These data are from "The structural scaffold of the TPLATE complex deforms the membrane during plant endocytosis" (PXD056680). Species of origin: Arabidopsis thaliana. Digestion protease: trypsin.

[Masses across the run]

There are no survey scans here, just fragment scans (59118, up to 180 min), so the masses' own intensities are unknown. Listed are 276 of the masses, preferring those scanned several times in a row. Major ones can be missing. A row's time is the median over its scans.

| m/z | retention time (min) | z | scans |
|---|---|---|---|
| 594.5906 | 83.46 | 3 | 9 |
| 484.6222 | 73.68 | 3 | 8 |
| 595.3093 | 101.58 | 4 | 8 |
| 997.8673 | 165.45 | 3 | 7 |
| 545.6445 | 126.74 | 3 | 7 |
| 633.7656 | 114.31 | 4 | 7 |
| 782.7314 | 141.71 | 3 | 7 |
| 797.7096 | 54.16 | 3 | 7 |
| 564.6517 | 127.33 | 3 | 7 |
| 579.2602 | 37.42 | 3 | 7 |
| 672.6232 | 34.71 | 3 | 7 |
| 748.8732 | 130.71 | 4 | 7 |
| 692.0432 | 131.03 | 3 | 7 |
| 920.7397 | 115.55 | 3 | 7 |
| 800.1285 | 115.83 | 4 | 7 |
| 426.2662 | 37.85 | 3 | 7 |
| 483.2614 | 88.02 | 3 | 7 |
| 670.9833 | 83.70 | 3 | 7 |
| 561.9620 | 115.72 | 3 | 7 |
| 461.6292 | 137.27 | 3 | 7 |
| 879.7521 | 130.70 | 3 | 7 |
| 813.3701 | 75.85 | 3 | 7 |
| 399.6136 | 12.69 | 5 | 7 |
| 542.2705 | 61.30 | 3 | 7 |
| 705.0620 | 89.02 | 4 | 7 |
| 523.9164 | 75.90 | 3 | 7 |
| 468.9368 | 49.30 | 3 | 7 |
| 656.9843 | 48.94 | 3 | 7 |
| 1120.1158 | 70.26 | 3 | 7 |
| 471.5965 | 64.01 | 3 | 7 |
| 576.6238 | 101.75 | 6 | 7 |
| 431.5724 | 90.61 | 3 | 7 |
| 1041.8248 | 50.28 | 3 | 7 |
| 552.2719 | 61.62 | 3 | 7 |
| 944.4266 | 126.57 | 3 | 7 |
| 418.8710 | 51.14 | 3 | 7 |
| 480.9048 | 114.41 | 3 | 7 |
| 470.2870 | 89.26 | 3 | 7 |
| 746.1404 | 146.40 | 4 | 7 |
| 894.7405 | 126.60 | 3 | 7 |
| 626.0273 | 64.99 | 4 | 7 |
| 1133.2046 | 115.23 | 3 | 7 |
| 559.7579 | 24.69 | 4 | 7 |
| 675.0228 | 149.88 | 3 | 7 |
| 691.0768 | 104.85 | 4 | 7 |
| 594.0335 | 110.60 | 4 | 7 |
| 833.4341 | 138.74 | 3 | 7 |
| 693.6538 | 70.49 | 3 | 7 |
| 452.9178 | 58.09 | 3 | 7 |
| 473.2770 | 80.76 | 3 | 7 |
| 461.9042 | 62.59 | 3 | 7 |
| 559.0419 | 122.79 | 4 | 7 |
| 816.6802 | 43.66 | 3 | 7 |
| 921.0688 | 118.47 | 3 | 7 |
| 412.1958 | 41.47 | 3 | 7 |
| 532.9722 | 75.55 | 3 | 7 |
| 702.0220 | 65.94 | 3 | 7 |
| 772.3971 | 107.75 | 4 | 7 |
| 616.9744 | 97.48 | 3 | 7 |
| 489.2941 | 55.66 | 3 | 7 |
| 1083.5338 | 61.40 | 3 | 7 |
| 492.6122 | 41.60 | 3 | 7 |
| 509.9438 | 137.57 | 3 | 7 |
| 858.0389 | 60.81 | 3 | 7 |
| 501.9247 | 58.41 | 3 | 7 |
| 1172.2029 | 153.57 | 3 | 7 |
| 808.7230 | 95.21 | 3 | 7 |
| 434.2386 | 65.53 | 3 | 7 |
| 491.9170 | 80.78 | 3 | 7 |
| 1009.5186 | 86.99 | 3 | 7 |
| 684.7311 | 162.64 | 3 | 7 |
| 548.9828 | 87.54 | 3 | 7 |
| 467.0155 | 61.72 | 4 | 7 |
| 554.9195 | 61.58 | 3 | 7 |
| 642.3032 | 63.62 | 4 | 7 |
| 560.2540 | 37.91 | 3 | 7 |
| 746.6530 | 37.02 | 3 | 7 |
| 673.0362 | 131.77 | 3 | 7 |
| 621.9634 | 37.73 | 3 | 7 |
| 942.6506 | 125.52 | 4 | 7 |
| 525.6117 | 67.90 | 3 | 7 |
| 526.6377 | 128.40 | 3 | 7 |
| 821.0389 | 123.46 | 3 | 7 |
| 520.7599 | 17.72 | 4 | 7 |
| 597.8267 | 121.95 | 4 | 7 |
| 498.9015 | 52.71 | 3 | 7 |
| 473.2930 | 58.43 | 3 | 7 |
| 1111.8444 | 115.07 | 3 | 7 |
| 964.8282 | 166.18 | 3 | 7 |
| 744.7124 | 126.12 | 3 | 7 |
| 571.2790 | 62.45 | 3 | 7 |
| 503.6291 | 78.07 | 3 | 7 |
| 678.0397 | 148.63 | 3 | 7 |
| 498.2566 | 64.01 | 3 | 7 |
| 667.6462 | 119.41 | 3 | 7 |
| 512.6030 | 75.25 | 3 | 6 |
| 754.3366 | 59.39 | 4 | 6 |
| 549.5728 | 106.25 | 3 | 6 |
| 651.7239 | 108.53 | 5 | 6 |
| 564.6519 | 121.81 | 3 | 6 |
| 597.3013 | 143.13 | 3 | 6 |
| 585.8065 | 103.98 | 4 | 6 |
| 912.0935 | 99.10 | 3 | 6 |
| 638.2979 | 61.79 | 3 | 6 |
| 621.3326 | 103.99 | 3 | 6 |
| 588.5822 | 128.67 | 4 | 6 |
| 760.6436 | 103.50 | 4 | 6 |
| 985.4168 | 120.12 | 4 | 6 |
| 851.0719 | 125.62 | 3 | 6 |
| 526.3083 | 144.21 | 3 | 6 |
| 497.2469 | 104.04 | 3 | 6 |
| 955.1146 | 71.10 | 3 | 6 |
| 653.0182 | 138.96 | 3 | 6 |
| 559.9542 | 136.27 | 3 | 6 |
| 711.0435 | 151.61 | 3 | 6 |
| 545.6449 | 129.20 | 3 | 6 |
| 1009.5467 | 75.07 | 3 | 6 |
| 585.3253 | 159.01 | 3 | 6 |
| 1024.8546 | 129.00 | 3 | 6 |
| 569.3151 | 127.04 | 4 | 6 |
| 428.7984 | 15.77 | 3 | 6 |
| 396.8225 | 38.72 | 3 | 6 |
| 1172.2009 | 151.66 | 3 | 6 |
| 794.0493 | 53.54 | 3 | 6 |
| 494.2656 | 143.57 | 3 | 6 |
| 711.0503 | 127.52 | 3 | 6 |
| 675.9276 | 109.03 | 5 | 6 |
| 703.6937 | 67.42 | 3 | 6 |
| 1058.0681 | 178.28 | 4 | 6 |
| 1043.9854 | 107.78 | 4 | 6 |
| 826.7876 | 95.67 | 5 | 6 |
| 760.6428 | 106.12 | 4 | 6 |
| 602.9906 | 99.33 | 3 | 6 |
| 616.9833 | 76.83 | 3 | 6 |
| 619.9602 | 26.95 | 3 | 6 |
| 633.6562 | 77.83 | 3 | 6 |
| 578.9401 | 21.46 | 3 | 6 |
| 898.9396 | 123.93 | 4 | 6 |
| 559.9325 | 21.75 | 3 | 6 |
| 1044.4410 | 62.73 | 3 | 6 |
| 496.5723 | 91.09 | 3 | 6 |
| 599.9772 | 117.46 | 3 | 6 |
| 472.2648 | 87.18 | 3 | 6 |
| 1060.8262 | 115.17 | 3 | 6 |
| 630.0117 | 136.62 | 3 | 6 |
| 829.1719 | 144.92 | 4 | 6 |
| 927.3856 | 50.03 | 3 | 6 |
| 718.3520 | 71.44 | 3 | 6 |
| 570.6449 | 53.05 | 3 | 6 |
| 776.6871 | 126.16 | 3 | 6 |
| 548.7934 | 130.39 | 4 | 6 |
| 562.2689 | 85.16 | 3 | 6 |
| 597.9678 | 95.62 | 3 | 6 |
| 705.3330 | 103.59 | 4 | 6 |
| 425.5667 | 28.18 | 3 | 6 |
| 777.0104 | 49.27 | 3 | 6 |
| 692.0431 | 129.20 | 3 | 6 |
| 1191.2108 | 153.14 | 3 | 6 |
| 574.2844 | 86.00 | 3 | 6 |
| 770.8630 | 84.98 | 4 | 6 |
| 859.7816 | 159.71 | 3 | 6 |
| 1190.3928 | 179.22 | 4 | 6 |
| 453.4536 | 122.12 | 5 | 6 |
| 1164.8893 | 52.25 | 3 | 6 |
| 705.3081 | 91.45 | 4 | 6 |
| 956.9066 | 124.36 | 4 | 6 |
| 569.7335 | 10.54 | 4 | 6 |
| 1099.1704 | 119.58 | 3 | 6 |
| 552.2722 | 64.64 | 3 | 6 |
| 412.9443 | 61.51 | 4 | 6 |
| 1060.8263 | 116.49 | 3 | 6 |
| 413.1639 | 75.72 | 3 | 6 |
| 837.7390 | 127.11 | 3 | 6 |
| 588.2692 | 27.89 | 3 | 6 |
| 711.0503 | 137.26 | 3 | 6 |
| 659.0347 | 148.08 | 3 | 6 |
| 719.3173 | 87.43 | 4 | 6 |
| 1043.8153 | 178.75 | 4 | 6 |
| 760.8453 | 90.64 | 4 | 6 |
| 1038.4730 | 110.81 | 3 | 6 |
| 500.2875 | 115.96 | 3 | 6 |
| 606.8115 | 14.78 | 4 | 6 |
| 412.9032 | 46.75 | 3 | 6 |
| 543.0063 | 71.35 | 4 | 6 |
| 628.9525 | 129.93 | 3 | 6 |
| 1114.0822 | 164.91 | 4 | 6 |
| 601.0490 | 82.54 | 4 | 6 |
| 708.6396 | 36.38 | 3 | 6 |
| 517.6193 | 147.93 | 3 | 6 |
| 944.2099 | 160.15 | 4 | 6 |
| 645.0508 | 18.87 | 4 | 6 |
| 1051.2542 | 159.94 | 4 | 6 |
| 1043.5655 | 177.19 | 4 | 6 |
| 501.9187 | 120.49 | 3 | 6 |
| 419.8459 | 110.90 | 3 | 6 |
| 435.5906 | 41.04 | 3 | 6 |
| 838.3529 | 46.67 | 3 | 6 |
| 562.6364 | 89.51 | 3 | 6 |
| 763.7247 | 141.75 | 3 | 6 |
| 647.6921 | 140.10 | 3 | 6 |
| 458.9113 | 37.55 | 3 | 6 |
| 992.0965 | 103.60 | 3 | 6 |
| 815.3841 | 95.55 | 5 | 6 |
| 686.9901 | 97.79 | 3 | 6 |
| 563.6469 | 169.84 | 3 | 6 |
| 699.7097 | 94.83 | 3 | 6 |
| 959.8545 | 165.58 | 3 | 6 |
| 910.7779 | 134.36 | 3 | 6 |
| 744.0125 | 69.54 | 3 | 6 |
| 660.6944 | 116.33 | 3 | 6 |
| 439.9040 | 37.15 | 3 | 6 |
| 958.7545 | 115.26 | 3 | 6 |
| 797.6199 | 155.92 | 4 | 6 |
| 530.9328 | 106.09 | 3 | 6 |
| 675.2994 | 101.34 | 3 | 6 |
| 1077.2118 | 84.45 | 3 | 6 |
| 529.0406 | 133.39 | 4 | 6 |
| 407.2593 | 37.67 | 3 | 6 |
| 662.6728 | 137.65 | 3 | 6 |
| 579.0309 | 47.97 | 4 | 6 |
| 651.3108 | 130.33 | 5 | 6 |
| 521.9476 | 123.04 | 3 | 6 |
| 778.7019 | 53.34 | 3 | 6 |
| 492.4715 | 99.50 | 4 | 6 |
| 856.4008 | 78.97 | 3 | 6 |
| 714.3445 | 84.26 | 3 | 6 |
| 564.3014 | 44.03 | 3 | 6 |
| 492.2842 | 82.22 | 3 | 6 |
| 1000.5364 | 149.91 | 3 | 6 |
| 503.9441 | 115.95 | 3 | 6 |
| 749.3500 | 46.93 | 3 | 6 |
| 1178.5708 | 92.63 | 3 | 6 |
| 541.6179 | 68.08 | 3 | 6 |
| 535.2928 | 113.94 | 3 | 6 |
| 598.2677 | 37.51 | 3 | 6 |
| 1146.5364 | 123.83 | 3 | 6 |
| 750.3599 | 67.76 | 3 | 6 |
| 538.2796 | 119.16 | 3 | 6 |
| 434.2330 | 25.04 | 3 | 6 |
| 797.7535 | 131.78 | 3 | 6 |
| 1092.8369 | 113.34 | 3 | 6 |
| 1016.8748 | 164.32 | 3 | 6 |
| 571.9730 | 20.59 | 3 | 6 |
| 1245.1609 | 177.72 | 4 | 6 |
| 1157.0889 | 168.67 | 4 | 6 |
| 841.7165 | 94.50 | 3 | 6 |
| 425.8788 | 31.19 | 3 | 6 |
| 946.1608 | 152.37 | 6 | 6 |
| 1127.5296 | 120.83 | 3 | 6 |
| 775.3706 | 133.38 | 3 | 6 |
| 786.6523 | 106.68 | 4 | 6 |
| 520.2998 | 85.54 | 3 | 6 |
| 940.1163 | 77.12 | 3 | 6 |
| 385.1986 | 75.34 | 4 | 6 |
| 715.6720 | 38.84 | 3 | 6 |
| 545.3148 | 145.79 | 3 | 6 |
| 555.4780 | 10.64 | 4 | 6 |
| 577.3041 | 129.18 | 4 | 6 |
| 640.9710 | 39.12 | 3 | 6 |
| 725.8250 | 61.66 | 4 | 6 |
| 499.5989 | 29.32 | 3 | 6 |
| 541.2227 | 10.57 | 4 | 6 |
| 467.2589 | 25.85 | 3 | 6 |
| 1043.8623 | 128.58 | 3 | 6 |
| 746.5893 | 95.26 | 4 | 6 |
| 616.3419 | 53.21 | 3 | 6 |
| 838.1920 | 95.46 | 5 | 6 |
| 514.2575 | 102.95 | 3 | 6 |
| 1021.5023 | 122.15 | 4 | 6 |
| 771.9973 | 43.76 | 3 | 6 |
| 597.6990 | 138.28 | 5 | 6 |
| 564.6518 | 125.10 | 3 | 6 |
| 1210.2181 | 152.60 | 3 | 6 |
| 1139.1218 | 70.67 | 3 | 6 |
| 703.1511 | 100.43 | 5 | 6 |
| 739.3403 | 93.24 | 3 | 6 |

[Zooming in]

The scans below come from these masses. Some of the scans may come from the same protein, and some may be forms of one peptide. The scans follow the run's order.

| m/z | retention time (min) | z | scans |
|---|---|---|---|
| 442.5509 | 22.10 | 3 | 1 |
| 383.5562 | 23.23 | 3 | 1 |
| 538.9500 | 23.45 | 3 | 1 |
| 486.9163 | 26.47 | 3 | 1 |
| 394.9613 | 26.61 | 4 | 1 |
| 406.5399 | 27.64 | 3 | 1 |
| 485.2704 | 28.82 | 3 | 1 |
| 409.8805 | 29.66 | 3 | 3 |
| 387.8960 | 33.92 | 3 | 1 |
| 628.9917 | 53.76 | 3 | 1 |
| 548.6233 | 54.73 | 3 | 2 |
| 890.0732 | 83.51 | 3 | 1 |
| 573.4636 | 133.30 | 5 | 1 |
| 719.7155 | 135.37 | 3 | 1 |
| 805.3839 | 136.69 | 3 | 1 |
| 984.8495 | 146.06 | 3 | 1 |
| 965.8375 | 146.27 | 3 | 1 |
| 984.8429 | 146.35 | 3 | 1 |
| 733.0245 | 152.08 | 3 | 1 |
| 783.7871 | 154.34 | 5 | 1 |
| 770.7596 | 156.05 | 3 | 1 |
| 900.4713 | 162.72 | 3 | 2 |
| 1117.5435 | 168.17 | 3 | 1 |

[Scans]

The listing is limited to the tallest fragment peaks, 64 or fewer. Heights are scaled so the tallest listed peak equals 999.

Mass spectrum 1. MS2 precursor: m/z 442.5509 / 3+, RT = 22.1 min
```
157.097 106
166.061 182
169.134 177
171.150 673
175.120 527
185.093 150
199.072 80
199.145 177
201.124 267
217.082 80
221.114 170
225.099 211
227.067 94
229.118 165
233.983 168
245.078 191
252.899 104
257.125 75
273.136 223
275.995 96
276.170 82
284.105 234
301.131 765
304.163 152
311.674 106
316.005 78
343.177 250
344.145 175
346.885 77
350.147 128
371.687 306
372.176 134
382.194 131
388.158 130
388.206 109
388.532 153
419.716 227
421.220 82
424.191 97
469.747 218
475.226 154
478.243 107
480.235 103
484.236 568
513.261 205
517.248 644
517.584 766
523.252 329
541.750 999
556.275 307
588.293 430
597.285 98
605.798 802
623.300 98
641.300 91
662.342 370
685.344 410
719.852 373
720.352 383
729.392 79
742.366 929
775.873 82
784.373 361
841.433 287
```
Putative peptide: YHSPVGPFHER [99%]
From: hypothetical protein (At1g51580, A0A178WDD2)
Peak identities: 175.120 = y1+; 221.114 = y3++; 273.136 = a2+; 301.131 = b2+; 304.163 = y2+; 343.177 = y5++; 371.687 = y6++; 388.158 = b3+; 421.220 = y7++; 424.191 = y3-NH3+; 469.747 = y8++; 513.261 = y9++; 588.293 = y4+; 623.300 = b6-H2O+; 641.300 = b6+; 685.344 = y5+; 720.352 = b7-H2O+; 742.366 = y6+; 841.433 = y7+

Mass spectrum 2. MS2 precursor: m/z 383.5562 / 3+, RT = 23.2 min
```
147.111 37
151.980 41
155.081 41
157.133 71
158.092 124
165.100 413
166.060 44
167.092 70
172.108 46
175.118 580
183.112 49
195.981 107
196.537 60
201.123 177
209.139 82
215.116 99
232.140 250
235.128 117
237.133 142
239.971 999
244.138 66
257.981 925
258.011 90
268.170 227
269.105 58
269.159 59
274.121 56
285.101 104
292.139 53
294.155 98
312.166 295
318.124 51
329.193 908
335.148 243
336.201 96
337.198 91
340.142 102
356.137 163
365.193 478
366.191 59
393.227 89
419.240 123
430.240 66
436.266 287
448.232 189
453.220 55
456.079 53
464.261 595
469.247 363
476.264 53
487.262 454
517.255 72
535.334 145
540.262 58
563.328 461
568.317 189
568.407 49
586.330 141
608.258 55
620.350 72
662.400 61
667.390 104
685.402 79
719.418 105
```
Putative peptide: AGVHVVVGTPGR [99%]
From: Eukaryotic initiation factor 4A-1 (EIF4A1, P41376) (or a close relative)
Peak identities: 155.081 = int PG; 158.092 = y1-NH3+; 165.100 = y3++; 175.118 = y1+; 209.139 = int VH-CO; 215.116 = y2-NH3+; 232.140 = y2+; 235.128 = y5-H2O++; 237.133 = int VH; 294.155 = int GVH; 312.166 = y3-NH3+; 329.193 = y3+; 336.201 = int VHV; 337.198 = a4+; 365.193 = b4+; 393.227 = int GVHV; 430.240 = y4+; 436.266 = a5+; 464.261 = b5+; 469.247 = y5-H2O+; 487.262 = y5+; 535.334 = a6+; 563.328 = b6+; 568.317 = y6-H2O+; 586.330 = y6+; 662.400 = b7+; 667.390 = y7-H2O+; 685.402 = y7+; 719.418 = b8+

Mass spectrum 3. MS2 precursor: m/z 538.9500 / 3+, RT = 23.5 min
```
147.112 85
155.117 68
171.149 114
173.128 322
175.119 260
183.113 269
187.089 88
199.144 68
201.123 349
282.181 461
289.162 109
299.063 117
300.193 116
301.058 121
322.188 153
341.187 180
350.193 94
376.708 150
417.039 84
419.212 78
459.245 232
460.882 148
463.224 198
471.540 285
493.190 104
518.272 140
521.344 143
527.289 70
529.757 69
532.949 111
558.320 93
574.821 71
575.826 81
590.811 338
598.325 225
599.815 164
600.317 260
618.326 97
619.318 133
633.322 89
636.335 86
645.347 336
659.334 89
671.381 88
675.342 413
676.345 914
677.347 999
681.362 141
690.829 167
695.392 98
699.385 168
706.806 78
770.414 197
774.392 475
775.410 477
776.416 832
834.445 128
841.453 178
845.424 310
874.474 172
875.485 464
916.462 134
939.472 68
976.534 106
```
Putative peptide: RPATTATAAESVHFR [99%]
From: hypothetical protein (At1g51580, A0A178WDD2)
Peak identities: 175.119 = y1+; 322.188 = y2+; 341.187 = b7-H2O++; 350.193 = b7++; 376.708 = b8-H2O++; 459.245 = y3+; 527.289 = b5+; 532.949 = p-H2O+++; 558.320 = y4+; 598.325 = b6+; 645.347 = y5+; 671.381 = a7+; 681.362 = b7-H2O+; 699.385 = b7+; 770.414 = b8+; 774.392 = y6+; 841.453 = b9+; 845.424 = y7+; 916.462 = y8+

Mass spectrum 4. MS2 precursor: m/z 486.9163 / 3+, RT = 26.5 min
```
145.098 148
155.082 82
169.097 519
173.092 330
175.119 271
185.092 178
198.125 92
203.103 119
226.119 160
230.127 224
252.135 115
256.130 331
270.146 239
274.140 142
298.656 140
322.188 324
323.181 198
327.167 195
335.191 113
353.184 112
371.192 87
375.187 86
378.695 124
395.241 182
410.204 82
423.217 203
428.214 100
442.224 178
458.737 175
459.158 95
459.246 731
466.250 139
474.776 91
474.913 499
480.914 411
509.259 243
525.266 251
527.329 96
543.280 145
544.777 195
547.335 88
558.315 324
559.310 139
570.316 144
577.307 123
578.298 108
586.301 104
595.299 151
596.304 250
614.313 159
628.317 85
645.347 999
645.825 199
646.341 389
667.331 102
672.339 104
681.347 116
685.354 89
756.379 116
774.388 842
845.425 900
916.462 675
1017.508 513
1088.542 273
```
Against scan 3, this peptide measures about 156.10 Da lighter. Shared peaks include that scan's y1+, y2+, y3+, y4+, y5+, y6+, y7+ and y8+. Moved by the same mass: scan 3's b5+ to 371.192 (b4+ here), b6+ to 442.224 (b5+ here), b7+ to 543.280 (b6+ here), b8+ to 614.313 (b7+ here), b9+ to 685.354 (b8+ here).
Putative peptide: PATTATAAESVHFR [99%]
From: hypothetical protein (At1g51580, A0A178WDD2)
Peak identities: 145.098 = int AT-CO; 155.082 = int AT-H2O; 169.097 = b2+; 173.092 = int AT; 175.119 = y1+; 185.092 = int TT-H2O; 203.103 = int TT; 230.127 = y3++; 252.135 = b3-H2O+; 256.130 = int ATT-H2O; 270.146 = b3+; 274.140 = int ATT; 322.188 = y2+; 323.181 = y5++; 353.184 = b4-H2O+; 371.192 = b4+; 375.187 = int TTAT; 378.695 = y6-H2O++; 423.217 = y7++; 442.224 = b5+; 458.737 = y8++; 459.246 = y3+; 480.914 = p-H2O+++; 509.259 = y9++; 525.266 = b6-H2O+; 543.280 = b6+; 544.777 = y10++; 558.315 = y4+; 586.301 = y11-H2O++; 595.299 = y11++; 596.304 = b7-H2O+; 614.313 = b7+; 628.317 = y5-NH3+; 645.347 = y5+; 645.825 = y12++; 672.339 = y13-H2O++; 681.347 = y13++; 685.354 = b8+; 756.379 = y6-H2O+; 774.388 = y6+; 845.425 = y7+; 916.462 = y8+; 1017.508 = y9+; 1088.542 = y10+

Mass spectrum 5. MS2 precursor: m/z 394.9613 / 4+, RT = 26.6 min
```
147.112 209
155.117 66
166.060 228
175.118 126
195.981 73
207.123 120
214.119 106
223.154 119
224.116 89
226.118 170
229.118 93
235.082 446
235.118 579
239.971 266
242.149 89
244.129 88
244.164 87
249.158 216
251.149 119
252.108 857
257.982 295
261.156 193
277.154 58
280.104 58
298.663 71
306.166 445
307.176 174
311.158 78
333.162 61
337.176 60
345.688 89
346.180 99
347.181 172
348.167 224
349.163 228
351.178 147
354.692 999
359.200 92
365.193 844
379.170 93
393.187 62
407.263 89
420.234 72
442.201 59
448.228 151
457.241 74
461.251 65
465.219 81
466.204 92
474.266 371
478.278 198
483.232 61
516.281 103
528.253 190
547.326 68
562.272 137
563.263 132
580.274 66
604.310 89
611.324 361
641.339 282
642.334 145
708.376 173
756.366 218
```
Putative peptide: INHIYIDPHNVNK [99%]
From: GDP-mannose 4,6 dehydratase 2 (MUR1, P93031)
Peak identities: 147.112 = y1+; 207.123 = int PH-CO; 214.119 = int NV; 223.154 = int HI-CO; 224.116 = int NH-CO; 229.118 = int ID; 235.118 = int PH; 244.129 = y2-NH3+; 249.158 = int IY-CO; 251.149 = int HI; 252.108 = int NH; 261.156 = y2+; 277.154 = int IY; 306.166 = y5++; 346.180 = y6-NH3++; 347.181 = b3-H2O+; 348.167 = b3-NH3+; 349.163 = int PHN; 351.178 = int HNV; 354.692 = y6++; 365.193 = b3+; 448.228 = int PHNV; 457.241 = y4-NH3+; 461.251 = b4-NH3+; 465.219 = int HNVN; 474.266 = y4+; 478.278 = b4+; 528.253 = int NHIY; 562.272 = int PHNVN; 611.324 = y5+; 641.339 = b5+; 708.376 = y6+

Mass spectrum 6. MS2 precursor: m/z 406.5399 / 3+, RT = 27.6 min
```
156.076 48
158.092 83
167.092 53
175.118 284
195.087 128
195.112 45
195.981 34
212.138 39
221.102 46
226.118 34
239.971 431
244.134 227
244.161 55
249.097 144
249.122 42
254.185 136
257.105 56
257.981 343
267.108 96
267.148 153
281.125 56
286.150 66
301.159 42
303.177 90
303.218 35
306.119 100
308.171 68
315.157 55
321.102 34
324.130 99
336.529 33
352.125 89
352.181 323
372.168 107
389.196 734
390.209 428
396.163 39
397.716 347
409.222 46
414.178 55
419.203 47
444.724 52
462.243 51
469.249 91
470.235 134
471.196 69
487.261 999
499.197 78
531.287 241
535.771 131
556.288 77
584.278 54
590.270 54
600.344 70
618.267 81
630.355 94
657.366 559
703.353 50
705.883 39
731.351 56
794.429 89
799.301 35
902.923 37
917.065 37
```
Putative peptide: FFEHGLPSQR [99%]
From: PUM-HD domain-containing protein (C24_LOCUS9168, A0A5S9X2I2)
Peak identities: 158.092 = y1-NH3+; 167.092 = int HG-CO; 175.118 = y1+; 195.087 = int HG; 244.134 = y4++; 249.097 = int EH-H2O; 267.108 = int EH; 267.148 = a2+; 281.125 = b4++; 286.150 = y2-NH3+; 303.177 = y2+; 306.119 = int EHG-H2O; 308.171 = int HGL; 324.130 = int EHG; 390.209 = y3+; 396.163 = int FEH-H2O; 397.716 = y7++; 414.178 = int FEH; 462.243 = y8++; 469.249 = y4-H2O+; 470.235 = y4-NH3+; 471.196 = int FEHG; 487.261 = y4+; 535.771 = y9++; 590.270 = a5+; 600.344 = y5+; 618.267 = b5+; 657.366 = y6+; 703.353 = a6+; 731.351 = b6+; 794.429 = y7+

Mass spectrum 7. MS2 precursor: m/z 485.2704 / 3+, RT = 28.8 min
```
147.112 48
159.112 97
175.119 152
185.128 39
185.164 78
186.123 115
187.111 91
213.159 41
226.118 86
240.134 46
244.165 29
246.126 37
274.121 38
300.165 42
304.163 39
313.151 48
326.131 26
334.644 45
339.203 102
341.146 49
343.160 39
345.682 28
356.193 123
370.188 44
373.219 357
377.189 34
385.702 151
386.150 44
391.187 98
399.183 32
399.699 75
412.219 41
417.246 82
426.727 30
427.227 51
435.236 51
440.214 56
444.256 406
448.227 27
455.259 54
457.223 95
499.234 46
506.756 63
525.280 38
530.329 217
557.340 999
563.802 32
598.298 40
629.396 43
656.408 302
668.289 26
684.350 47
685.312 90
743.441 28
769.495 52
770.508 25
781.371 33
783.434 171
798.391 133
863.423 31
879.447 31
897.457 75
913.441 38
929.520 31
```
Putative peptide: GKNPQC[Carbamidomethyl]LVLAPTR [99%]
From: DEAD-box ATP-dependent RNA helicase 9, mitochondrial (RH9, Q9LUW6)
Peak identities: 175.119 = y1+; 185.128 = int LA; 185.164 = int LV-CO; 186.123 = b2+; 187.111 = y3++; 213.159 = int LV; 226.118 = int PQ; 246.126 = int C[Carbamidomethyl]L-CO; 274.121 = int C[Carbamidomethyl]L; 300.165 = b3+; 334.644 = b6-NH3++; 343.160 = b6++; 356.193 = y3-NH3+; 373.219 = y3+; 386.150 = int PQC[Carbamidomethyl]; 391.187 = b7-NH3++; 399.699 = b7++; 427.227 = y4-NH3+; 444.256 = y4+; 499.234 = int PQC[Carbamidomethyl]L; 525.280 = b5+; 557.340 = y5+; 598.298 = int PQC[Carbamidomethyl]LV; 656.408 = y6+; 668.289 = b6-NH3+; 685.312 = b6+; 769.495 = y7+; 781.371 = b7-NH3+; 798.391 = b7+; 879.447 = b8-H2O+; 897.457 = b8+; 929.520 = y8+

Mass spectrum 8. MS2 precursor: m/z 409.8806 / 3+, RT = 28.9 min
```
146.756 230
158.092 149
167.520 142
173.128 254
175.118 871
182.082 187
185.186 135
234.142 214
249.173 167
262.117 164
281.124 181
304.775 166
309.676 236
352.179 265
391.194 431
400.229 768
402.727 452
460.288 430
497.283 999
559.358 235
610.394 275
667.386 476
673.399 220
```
Putative peptide: FFEHGLPPQR [99%]
From: Pumilio homolog 1 (APUM1, Q9ZW07) (or a close relative)
Peak identities: 158.092 = y1-NH3+; 175.118 = y1+; 281.124 = b4++; 400.229 = y3+; 402.727 = y7++; 497.283 = y4+; 667.386 = y6+

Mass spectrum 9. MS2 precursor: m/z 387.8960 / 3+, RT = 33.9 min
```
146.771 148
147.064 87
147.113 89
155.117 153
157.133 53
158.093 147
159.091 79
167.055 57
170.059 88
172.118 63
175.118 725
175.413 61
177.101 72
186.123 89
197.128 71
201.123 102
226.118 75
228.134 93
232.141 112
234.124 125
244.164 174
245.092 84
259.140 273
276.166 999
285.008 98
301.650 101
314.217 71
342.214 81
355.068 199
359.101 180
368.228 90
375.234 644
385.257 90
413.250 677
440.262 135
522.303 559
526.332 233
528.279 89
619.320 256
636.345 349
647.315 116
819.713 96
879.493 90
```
Putative peptide: [Carbamidomethyl]-KGVAINFVTR [70%]
From: Eukaryotic initiation factor 4A-1 (EIF4A1, P41376), if the peptide is right
Peak identities: 158.093 = y1-NH3+; 175.118 = y1+; 186.123 = b1+; 201.123 = int VT; 226.118 = b2-NH3+; 228.134 = int IN; 259.140 = y2-NH3+; 276.166 = y2+; 314.217 = a3+; 342.214 = b3+; 375.234 = y3+; 385.257 = a4+; 413.250 = b4+; 522.303 = y4+; 526.332 = b5+; 619.320 = y5-NH3+; 636.345 = y5+

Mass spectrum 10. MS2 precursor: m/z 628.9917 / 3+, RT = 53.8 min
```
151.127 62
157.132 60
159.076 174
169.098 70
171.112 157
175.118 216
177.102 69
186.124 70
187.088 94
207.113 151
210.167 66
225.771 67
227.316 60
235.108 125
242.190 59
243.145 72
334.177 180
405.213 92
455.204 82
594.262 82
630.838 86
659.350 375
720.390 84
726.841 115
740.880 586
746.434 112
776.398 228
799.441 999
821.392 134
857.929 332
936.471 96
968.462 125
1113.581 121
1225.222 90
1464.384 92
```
Putative peptide: GIYAYGFE[Carbamidomethyl]KPSAIQQR [55%] / GIYAYGFEK[Carbamidomethyl]PSAIQQR [20%]
The site of the modification is ambiguous.
From: Eukaryotic initiation factor 4A-1 (EIF4A1, P41376) (or a close relative), if the peptide is right
Peak identities under the best match: 159.076 = int SA; 171.112 = b2+; 175.118 = y1+; 207.113 = int YA-CO; 235.108 = int YA; 334.177 = b3+; 405.213 = b4+; 630.838 = y10++; 659.350 = y11++; 740.880 = y12++; 776.398 = y13++; 799.441 = y7+; 857.929 = y14++

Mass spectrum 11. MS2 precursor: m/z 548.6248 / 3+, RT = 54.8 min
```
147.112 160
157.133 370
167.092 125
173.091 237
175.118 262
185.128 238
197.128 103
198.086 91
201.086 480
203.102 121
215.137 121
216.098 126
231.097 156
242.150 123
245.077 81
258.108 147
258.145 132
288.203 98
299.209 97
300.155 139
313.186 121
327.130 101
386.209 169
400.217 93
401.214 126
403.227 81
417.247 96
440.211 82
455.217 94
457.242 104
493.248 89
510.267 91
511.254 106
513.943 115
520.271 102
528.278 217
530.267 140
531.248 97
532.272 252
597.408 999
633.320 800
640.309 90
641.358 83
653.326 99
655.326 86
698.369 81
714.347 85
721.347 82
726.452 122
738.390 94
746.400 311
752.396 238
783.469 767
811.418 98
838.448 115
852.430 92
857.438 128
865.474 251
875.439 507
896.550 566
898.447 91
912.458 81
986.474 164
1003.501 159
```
Putative peptide: ALQSQIQELTEQQK [99%]
From: Transcription factor bHLH80 (BHLH80, Q9C8P8)
Peak identities: 147.112 = y1+; 157.133 = a2+; 185.128 = b2+; 258.145 = y2-NH3+; 313.186 = b3+; 400.217 = b4+; 403.227 = y3+; 493.248 = y8-H2O++; 510.267 = b5-H2O+; 511.254 = b5-NH3+; 528.278 = b5+; 532.272 = y4+; 633.320 = y5+; 641.358 = b6+; 746.400 = y6+; 752.396 = b7-NH3+; 857.438 = y7-H2O+; 875.439 = y7+; 986.474 = y8-NH3+; 1003.501 = y8+

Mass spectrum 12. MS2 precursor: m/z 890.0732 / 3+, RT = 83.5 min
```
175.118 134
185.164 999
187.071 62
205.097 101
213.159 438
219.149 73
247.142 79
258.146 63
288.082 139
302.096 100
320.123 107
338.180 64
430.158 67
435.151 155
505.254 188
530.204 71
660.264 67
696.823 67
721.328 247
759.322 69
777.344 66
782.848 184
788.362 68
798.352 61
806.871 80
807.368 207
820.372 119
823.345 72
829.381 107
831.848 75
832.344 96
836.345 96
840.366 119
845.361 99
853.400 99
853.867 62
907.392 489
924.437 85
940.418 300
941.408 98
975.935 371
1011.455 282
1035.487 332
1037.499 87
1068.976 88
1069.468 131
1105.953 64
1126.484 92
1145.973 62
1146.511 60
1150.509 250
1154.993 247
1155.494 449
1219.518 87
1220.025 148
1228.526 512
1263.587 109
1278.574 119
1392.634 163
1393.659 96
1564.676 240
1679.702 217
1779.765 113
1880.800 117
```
Putative peptide: IVFGDDAATVDGDELDKGESEGLC[Carbamidomethyl]R [99%]
From: hypothetical protein (At1g51580, A0A178WDD2)
Peak identities: 175.118 = y1+; 185.164 = a2+; 187.071 = int DA; 205.097 = int FG; 213.159 = b2+; 219.149 = int VF-CO; 247.142 = int VF; 288.082 = int GDD; 302.096 = int DDA; 320.123 = int FGD; 435.151 = int FGDD; 505.254 = y4+; 696.823 = y12++; 721.328 = y6+; 782.848 = y14++; 831.848 = y15-NH3++; 832.344 = y15-NH3++ isotope; 840.366 = y15++; 907.392 = y8+; 940.418 = y17++; 975.935 = y18++; 1011.455 = y19++; 1035.487 = y9+; 1068.976 = y20++; 1126.484 = y21++; 1150.509 = y10+; 1154.993 = y22++; 1155.494 = y22++ isotope; 1219.518 = y23-H2O++; 1220.025 = y23-NH3++; 1228.526 = y23++; 1263.587 = y11+; 1392.634 = y12+; 1564.676 = y14+; 1679.702 = y15+

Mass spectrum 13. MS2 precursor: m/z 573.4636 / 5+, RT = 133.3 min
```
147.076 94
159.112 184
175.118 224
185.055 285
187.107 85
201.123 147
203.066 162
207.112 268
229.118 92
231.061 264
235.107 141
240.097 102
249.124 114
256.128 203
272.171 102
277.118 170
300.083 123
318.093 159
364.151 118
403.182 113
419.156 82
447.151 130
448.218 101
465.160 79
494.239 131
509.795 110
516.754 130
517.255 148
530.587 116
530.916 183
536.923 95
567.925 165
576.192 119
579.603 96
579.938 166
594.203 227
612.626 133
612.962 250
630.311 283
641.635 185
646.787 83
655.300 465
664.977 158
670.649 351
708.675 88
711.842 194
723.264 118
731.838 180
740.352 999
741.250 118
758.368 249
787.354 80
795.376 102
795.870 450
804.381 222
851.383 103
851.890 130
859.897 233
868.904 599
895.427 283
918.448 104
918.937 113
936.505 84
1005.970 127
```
Putative peptide: DDSFEFLSSVEQGLYNHHQGGGFHR [99%]
From: Transcription factor bHLH80 (BHLH80, Q9C8P8)
Peak identities: 159.112 = int SV-CO; 175.118 = y1+; 187.107 = int SV; 201.123 = int LS; 203.066 = a2+; 207.112 = int SF-CO; 229.118 = int VE; 231.061 = b2+; 235.107 = int SF; 249.124 = int FE-CO; 277.118 = int FE; 300.083 = b3-H2O+; 318.093 = b3+; 364.151 = int SFE; 403.182 = int HHQ; 447.151 = b4-H2O+; 448.218 = y8++; 465.160 = b4+; 576.192 = b5-H2O+; 579.603 = y15+++; 579.938 = y15+++ isotope; 594.203 = b5+; 612.626 = y16+++; 612.962 = y16+++ isotope; 630.311 = y6+; 641.635 = y17+++; 646.787 = y11-NH3++; 655.300 = y11++; 670.649 = y18+++; 711.842 = y12++; 723.264 = b6-H2O+; 731.838 = y13-NH3++; 740.352 = y13++; 758.368 = y7+; 795.870 = y14-NH3++; 804.381 = y14++; 859.897 = y15-H2O++; 868.904 = y15++; 895.427 = y8+

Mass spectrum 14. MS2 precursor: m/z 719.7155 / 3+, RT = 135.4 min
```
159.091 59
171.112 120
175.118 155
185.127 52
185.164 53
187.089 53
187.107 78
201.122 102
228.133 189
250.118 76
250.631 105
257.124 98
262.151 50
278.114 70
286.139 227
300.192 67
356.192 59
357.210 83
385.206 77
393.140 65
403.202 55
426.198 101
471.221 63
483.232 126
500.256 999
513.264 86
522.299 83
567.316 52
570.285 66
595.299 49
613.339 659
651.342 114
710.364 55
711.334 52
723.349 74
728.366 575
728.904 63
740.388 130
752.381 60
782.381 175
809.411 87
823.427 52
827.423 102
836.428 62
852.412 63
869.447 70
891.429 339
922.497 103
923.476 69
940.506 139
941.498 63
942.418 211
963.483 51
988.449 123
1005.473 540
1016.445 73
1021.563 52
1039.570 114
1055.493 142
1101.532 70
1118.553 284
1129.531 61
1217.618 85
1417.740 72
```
Putative peptide: GIDVQQVSLVINYDLPNNR [99%]
From: Eukaryotic initiation factor 4A-III homolog (EIF4A3, Q94A52)
Peak identities: 171.112 = b2+; 175.118 = y1+; 187.107 = int VS; 201.122 = int SL; 228.133 = int VQ; 250.118 = int NY-CO; 250.631 = y4++; 257.124 = int QQ; 278.114 = int NY; 286.139 = b3+; 300.192 = int VSL; 356.192 = int VQQ; 357.210 = a4+; 385.206 = b4+; 393.140 = int NYD; 403.202 = y3+; 471.221 = int DVQQ; 483.232 = y4-NH3+; 500.256 = y4+; 513.264 = b5+; 613.339 = y5+; 711.334 = y6-NH3+; 728.366 = y6+; 740.388 = b7+; 809.411 = b8-H2O+; 827.423 = b8+; 891.429 = y7+; 922.497 = b9-H2O+; 923.476 = b9-NH3+; 940.506 = b9+; 988.449 = y8-NH3+; 1005.473 = y8+; 1021.563 = b10-H2O+; 1039.570 = b10+; 1101.532 = y9-NH3+; 1118.553 = y9+; 1217.618 = y10+; 1417.740 = y12+

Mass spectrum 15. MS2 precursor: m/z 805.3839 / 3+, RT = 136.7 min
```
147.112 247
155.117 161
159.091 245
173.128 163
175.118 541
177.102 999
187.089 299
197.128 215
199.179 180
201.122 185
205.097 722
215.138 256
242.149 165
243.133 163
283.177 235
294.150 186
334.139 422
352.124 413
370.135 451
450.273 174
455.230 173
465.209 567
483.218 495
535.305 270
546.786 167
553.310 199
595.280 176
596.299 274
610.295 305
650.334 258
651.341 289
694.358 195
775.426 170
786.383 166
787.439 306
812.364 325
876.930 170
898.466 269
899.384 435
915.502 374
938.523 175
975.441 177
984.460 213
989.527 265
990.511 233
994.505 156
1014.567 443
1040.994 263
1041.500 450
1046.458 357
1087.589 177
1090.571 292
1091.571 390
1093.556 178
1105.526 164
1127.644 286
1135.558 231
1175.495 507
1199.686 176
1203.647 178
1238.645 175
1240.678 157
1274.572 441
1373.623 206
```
Putative peptide: GFELSEIAGHVVEFSSDQYGSR [99%]
From: PUM-HD domain-containing protein (C24_LOCUS9168, A0A5S9X2I2) (or a close relative)
Peak identities: 173.128 = int LS-CO; 175.118 = y1+; 177.102 = a2+; 187.089 = b2-H2O+; 201.122 = int LS; 205.097 = b2+; 215.138 = int EL-CO; 242.149 = int IAG; 243.133 = int EL; 334.139 = b3+; 465.209 = y4-NH3+; 610.295 = y5+; 812.364 = y7+; 899.384 = y8+; 975.441 = y18-H2O++; 984.460 = y18++; 1040.994 = y19++; 1041.500 = b10+; 1046.458 = y9+; 1105.526 = y20++; 1175.495 = y10+; 1274.572 = y11+; 1373.623 = y12+

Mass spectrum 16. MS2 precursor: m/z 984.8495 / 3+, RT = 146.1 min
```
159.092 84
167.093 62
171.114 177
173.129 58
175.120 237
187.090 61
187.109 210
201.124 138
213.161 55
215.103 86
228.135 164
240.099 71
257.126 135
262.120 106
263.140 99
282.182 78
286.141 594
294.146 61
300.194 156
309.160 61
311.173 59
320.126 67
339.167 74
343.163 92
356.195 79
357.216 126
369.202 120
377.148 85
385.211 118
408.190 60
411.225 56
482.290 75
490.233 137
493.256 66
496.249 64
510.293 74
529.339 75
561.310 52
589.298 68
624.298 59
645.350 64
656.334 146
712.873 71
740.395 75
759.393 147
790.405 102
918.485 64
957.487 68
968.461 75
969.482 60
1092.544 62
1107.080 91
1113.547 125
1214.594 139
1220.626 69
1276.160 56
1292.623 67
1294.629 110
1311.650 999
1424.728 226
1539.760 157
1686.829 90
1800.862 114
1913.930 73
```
Putative peptide: GIDVQQVSLVINFDLPTQPENYLH[Carbamidomethyl]R [90%]
From: Eukaryotic initiation factor 4A-1 (EIF4A1, P41376) (or a close relative)
Peak identities: 171.114 = b2+; 173.129 = int SL-CO; 175.120 = y1+; 187.109 = int VS; 201.124 = int SL; 213.161 = int LV; 215.103 = int DV; 228.135 = int VQ; 257.126 = int QQ; 262.120 = int NF; 282.182 = int VSL-H2O; 286.141 = b3+; 300.194 = int VSL; 343.163 = int DVQ; 356.195 = int VQQ; 357.216 = a4+; 369.202 = y2+; 377.148 = int NFD; 385.211 = b4+; 482.290 = y3+; 490.233 = int INFD; 496.249 = b5-NH3+; 624.298 = b6-NH3+; 645.350 = y4+; 656.334 = y10++; 712.873 = y11++; 740.395 = b7+; 759.393 = y5+; 957.487 = y15++; 968.461 = y7-NH3+; 1107.080 = y18++; 1113.547 = y8+; 1214.594 = y9+; 1220.626 = y20++; 1276.160 = y21-NH3++; 1294.629 = y10-NH3+; 1311.650 = y10+; 1424.728 = y11+; 1539.760 = y12+; 1686.829 = y13+; 1800.862 = y14+; 1913.930 = y15+

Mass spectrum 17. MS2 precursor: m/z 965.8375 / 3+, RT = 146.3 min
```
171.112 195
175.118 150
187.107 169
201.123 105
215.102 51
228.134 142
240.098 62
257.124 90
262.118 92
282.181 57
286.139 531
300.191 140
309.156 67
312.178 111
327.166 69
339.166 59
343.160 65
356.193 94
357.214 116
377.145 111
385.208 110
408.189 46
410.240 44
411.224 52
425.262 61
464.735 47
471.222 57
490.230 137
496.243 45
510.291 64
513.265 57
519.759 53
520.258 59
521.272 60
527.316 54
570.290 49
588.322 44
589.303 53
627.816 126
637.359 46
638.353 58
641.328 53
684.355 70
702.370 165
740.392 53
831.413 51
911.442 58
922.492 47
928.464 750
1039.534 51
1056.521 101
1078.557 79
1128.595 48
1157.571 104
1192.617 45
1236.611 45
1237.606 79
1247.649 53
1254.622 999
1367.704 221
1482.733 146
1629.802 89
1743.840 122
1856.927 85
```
Against scan 16, this peptide measures about 57.04 Da lighter. The peaks in common include that scan's b2+, b3+, b4+, b7+ and y1+. Shifted by that mass: that scan's y3+ to 425.262, y4+ to 588.322, y5+ to 702.370, y8+ to 1056.521, y9+ to 1157.571.
Putative peptide: GIDVQQVSLVINFDLPTQPENYLHR [99%]
From: Eukaryotic initiation factor 4A-1 (EIF4A1, P41376) (or a close relative)
Peak identities: 171.112 = b2+; 175.118 = y1+; 187.107 = int VS; 201.123 = int SL; 215.102 = int DV; 228.134 = int VQ; 257.124 = int QQ; 262.118 = int NF; 282.181 = int VSL-H2O; 286.139 = b3+; 300.191 = int VSL; 309.156 = int PTQ-H2O; 312.178 = y2+; 327.166 = int PTQ; 343.160 = int DVQ; 356.193 = int VQQ; 357.214 = a4+; 377.145 = int NFD; 385.208 = b4+; 425.262 = y3+; 464.735 = y7++; 471.222 = int DVQQ; 490.230 = int INFD; 496.243 = b5-NH3+; 513.265 = b5+; 519.759 = y8-H2O++; 520.258 = y8-H2O++ isotope; 570.290 = y9-H2O++; 588.322 = y4+; 627.816 = y10++; 641.328 = b6+; 684.355 = y11++; 702.370 = y5+; 740.392 = b7+; 831.413 = y6+; 911.442 = y7-NH3+; 922.492 = b9-H2O+; 928.464 = y7+; 1056.521 = y8+; 1078.557 = y18++; 1157.571 = y9+; 1236.611 = y10-H2O+; 1237.606 = y10-NH3+; 1247.649 = y21-NH3++; 1254.622 = y10+; 1367.704 = y11+; 1482.733 = y12+; 1629.802 = y13+; 1743.840 = y14+; 1856.927 = y15+

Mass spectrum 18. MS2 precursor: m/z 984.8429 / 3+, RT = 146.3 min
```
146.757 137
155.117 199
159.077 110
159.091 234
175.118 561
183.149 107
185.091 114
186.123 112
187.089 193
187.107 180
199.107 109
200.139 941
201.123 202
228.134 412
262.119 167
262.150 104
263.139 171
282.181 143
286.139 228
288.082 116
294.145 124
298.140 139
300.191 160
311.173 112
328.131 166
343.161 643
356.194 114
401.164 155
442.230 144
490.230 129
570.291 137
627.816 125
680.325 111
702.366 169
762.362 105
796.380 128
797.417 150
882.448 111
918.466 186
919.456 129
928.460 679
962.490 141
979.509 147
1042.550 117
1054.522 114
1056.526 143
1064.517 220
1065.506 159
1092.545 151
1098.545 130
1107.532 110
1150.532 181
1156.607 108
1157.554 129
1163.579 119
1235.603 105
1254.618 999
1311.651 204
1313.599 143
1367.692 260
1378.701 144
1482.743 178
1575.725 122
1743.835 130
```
Relative to scan 17, the neutral mass is about 57.02 Da heavier. Shared peaks include scan 17's y7+, y8+, y9+, y10+, y10++, y11+, y12+ and y14+. Moved by the same mass: that scan's b2+ to 228.134, b3+ to 343.161, b4+ to 442.230, b5+ to 570.291, b7+ to 797.417.
Putative peptide: [Carbamidomethyl]-GIDVQQVSLVINFDLPTQPENYLHR [75%]
From: Eukaryotic initiation factor 4A-1 (EIF4A1, P41376) (or a close relative), if the peptide is right
Peak identities: 175.118 = y1+; 187.107 = int VS; 199.107 = int PT; 200.139 = a2+; 201.123 = int SL; 228.134 = b2+; 262.119 = int NF; 282.181 = int VSL-H2O; 300.191 = int VSL; 343.161 = b3+; 356.194 = int VQQ; 442.230 = b4+; 490.230 = int INFD; 570.291 = b5+; 627.816 = y10++; 680.325 = b6-H2O+; 702.366 = y5+; 797.417 = b7+; 928.460 = y7+; 979.509 = b9-H2O+; 1056.526 = y8+; 1157.554 = y9+; 1254.618 = y10+; 1367.692 = y11+; 1482.743 = y12+; 1743.835 = y14+

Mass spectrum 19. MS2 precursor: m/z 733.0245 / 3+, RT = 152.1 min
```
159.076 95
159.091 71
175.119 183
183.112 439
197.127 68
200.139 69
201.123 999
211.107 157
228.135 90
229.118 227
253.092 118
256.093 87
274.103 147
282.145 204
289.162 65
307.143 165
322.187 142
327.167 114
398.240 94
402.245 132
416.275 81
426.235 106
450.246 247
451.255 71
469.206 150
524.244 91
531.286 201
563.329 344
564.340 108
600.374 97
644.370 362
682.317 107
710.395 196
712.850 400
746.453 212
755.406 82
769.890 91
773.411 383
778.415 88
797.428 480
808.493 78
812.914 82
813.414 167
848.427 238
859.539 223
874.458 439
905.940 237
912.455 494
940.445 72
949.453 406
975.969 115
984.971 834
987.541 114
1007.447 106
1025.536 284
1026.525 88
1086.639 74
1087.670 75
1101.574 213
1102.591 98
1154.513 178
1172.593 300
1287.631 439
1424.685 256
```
Putative peptide: EVASDASLHDFLDSFLQFR [99%]
From: hypothetical protein (AT9943_LOCUS2334, A0A7G2DX04)
Peak identities: 159.076 = int AS; 175.119 = y1+; 201.123 = a2+; 211.107 = b2-H2O+; 229.118 = b2+; 253.092 = int HD; 256.093 = int ASD-H2O; 274.103 = int ASD; 282.145 = b3-H2O+; 322.187 = y2+; 450.246 = y3+; 563.329 = y4+; 710.395 = y5+; 712.850 = y11++; 797.428 = y6+; 812.914 = y13++; 848.427 = y14++; 905.940 = y15++; 912.455 = y7+; 940.445 = y16-H2O++; 949.453 = y16++; 975.969 = y17-H2O++; 984.971 = y17++; 1007.447 = b10-H2O+; 1025.536 = y8+; 1154.513 = b11-H2O+; 1172.593 = y9+; 1287.631 = y10+; 1424.685 = y11+

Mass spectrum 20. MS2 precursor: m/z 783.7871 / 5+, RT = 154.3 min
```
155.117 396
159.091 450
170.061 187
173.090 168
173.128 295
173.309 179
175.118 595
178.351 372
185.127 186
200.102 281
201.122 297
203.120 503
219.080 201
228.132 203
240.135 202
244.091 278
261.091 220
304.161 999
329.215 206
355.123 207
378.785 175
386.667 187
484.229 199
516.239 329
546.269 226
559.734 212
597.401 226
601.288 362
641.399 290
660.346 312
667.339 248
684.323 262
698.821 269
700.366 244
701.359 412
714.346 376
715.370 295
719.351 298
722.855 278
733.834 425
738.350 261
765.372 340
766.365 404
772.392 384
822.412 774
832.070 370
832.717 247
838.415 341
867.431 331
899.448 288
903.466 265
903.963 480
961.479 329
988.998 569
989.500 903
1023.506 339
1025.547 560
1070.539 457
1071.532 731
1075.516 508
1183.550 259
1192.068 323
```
Putative peptide: VMEEILSTVSMLAQDQYGNYVVQHVLEHGKPDER [90%]
From: PUM-HD domain-containing protein (C24_LOCUS9168, A0A5S9X2I2)
Peak identities: 175.118 = y1+; 203.120 = a2+; 304.161 = y2+; 484.229 = y8++; 516.239 = y4+; 684.323 = y6-NH3+; 701.359 = y6+; 714.346 = y12-NH3++; 715.370 = b6+; 722.855 = y12++; 772.392 = y13++; 838.415 = y7+; 903.466 = b8+; 988.998 = y17++; 989.500 = y17++ isotope; 1070.539 = y18++; 1071.532 = b10-H2O+; 1183.550 = y20-NH3++; 1192.068 = y20++

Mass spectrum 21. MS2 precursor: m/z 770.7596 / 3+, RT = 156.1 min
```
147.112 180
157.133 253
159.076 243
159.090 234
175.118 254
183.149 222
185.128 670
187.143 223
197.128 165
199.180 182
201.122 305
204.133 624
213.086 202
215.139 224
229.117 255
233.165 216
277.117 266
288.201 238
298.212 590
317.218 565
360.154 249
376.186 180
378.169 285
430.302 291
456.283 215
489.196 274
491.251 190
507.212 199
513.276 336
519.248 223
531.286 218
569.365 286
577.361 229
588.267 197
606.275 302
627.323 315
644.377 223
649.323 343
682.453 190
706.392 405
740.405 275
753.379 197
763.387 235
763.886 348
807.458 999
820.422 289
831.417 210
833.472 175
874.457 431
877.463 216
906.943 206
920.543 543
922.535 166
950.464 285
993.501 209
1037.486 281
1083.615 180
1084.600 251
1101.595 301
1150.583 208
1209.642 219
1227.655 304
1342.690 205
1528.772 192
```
Putative peptide: IALITGITGQDGSYLTEFLLGK [99%]
From: GDP-mannose 4,6 dehydratase 2 (MUR1, P93031)
Peak identities: 147.112 = y1+; 157.133 = a2+; 185.128 = b2+; 204.133 = y2+; 298.212 = b3+; 317.218 = y3+; 430.302 = y4+; 491.251 = int LTEF; 569.365 = b6+; 682.453 = b7+; 807.458 = y7+; 920.543 = y8+; 1209.642 = b13-H2O+; 1227.655 = b13+; 1342.690 = y12+

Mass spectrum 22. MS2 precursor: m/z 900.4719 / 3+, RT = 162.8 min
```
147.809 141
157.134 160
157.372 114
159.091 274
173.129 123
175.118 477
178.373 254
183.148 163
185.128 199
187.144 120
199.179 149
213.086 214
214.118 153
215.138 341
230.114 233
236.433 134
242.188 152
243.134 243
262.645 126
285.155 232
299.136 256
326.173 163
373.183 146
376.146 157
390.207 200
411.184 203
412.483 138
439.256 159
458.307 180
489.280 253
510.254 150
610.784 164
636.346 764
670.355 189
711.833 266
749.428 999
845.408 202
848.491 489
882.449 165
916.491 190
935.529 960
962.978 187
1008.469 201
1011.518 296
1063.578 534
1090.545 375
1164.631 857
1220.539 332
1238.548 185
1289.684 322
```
Putative peptide: LETLC[Carbamidomethyl]DLYETLAITQSVIFVNTR [99%]
From: Eukaryotic initiation factor 4A-1 (EIF4A1, P41376) (or a close relative)
Peak identities: 157.134 = int LA-CO; 175.118 = y1+; 185.128 = int LA; 214.118 = int VN; 215.138 = a2+; 230.114 = int TQ; 243.134 = b2+; 326.173 = b3-H2O+; 373.183 = y3-NH3+; 390.207 = y3+; 439.256 = b4-H2O+; 489.280 = y4+; 636.346 = y5+; 749.428 = y6+; 845.408 = b7+; 848.491 = y7+; 935.529 = y8+; 1008.469 = b8+; 1063.578 = y9+; 1164.631 = y10+; 1220.539 = b10-H2O+; 1238.548 = b10+

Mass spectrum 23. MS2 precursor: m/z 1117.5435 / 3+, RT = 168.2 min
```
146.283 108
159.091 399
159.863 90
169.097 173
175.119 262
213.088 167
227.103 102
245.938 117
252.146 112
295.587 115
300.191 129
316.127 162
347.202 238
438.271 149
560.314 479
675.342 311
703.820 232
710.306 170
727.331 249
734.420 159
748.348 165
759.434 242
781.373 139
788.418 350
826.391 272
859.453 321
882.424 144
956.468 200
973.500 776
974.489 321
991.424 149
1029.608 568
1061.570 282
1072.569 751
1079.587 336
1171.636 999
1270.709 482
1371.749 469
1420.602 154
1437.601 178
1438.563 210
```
Putative peptide: VGPETENVFDDSFWENLTVVVNALDNVTAR [90%]
From: Ubiquitin-activating enzyme E1 2 (UBA2, P92974)
Peak identities: 159.091 = imm W; 175.119 = y1+; 227.103 = int PE; 300.191 = int TVV; 316.127 = int WE; 347.202 = y3+; 560.314 = y5+; 675.342 = y6+; 710.306 = b7-NH3+; 727.331 = b7+; 734.420 = y14-NH3++; 788.418 = y7+; 826.391 = b8+; 859.453 = y8+; 956.468 = y9-NH3+; 973.500 = y9+; 1072.569 = y10+; 1171.636 = y11+; 1270.709 = y12+; 1371.749 = y13+; 1420.602 = b13-NH3+; 1437.601 = b13+

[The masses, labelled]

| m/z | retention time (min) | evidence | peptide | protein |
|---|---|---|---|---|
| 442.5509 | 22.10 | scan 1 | YHSPVGPFHER | hypothetical protein (A0A178WDD2) |
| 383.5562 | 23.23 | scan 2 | AGVHVVVGTPGR | EIF4A1 (or a close relative) |
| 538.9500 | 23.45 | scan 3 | RPATTATAAESVHFR | hypothetical protein (A0A178WDD2) |
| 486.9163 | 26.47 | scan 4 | PATTATAAESVHFR | hypothetical protein (A0A178WDD2) |
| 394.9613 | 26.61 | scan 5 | INHIYIDPHNVNK | MUR1 |
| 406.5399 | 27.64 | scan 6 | FFEHGLPSQR | PUM-HD domain-containing protein (A0A5S9X2I2) |
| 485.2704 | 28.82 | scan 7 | GKNPQC[Carbamidomethyl]LVLAPTR | RH9 |
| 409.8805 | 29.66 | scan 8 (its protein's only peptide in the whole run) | FFEHGLPPQR | APUM1 (or a close relative) (rests on one peptide) |
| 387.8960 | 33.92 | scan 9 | [Carbamidomethyl]-KGVAINFVTR (uncertain) | EIF4A1, if the peptide is right |
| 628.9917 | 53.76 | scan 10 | GIYAYGFE[Carbamidomethyl]KPSAIQQR (uncertain) | EIF4A1 (or a close relative), if the peptide is right |
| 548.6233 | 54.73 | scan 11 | ALQSQIQELTEQQK | BHLH80 |
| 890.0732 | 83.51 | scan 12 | IVFGDDAATVDGDELDKGESEGLC[Carbamidomethyl]R | hypothetical protein (A0A178WDD2) |
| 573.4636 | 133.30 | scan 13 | DDSFEFLSSVEQGLYNHHQGGGFHR | BHLH80 |
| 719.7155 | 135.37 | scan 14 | GIDVQQVSLVINYDLPNNR | EIF4A3 |
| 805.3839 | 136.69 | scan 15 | GFELSEIAGHVVEFSSDQYGSR | PUM-HD domain-containing protein (A0A5S9X2I2) (or a close relative) |
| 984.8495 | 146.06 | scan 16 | GIDVQQVSLVINFDLPTQPENYLH[Carbamidomethyl]R | EIF4A1 (or a close relative) |
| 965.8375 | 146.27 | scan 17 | GIDVQQVSLVINFDLPTQPENYLHR | EIF4A1 (or a close relative) |
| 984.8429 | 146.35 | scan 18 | [Carbamidomethyl]-GIDVQQVSLVINFDLPTQPENYLHR (uncertain) | EIF4A1 (or a close relative), if the peptide is right |
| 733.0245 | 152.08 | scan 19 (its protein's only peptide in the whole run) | EVASDASLHDFLDSFLQFR | hypothetical protein (A0A7G2DX04) (rests on one peptide) |
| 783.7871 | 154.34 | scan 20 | VMEEILSTVSMLAQDQYGNYVVQHVLEHGKPDER | PUM-HD domain-containing protein (A0A5S9X2I2) |
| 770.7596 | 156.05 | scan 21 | IALITGITGQDGSYLTEFLLGK | MUR1 |
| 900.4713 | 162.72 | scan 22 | LETLC[Carbamidomethyl]DLYETLAITQSVIFVNTR | EIF4A1 (or a close relative) |
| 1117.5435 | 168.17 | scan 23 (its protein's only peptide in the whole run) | VGPETENVFDDSFWENLTVVVNALDNVTAR | UBA2 (rests on one peptide) |

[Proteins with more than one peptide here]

- Scans 1, 3, 4 and 12: 4 peptides of hypothetical protein (At1g51580, A0A178WDD2). These scans cover residues 8-22, 127-151 and 476-486 of its 621 residues.
- Scans 2, 16, 17 and 22: 3 peptides of Eukaryotic initiation factor 4A-1 (EIF4A1, P41376). These scans cover residues 156-167, 266-288 and 341-365 of its 412 residues. Each could also come from a close relative. Scans 9, 10 and 18 may belong here too.
- Scans 5 and 21: 2 peptides of GDP-mannose 4,6 dehydratase 2 (MUR1, P93031). These scans cover residues 30-51 and 70-82 of its 373 residues.
- Scans 6, 15 and 20: 3 peptides of PUM-HD domain-containing protein (C24_LOCUS9168, A0A5S9X2I2). These scans cover residues 621-642, 683-692 and 804-837 of its 986 residues. 1 of the peptides could also come from a close relative.
- Scans 11 and 13: 2 peptides of Transcription factor bHLH80 (BHLH80, Q9C8P8). These scans cover residues 73-97 and 236-249 of its 259 residues.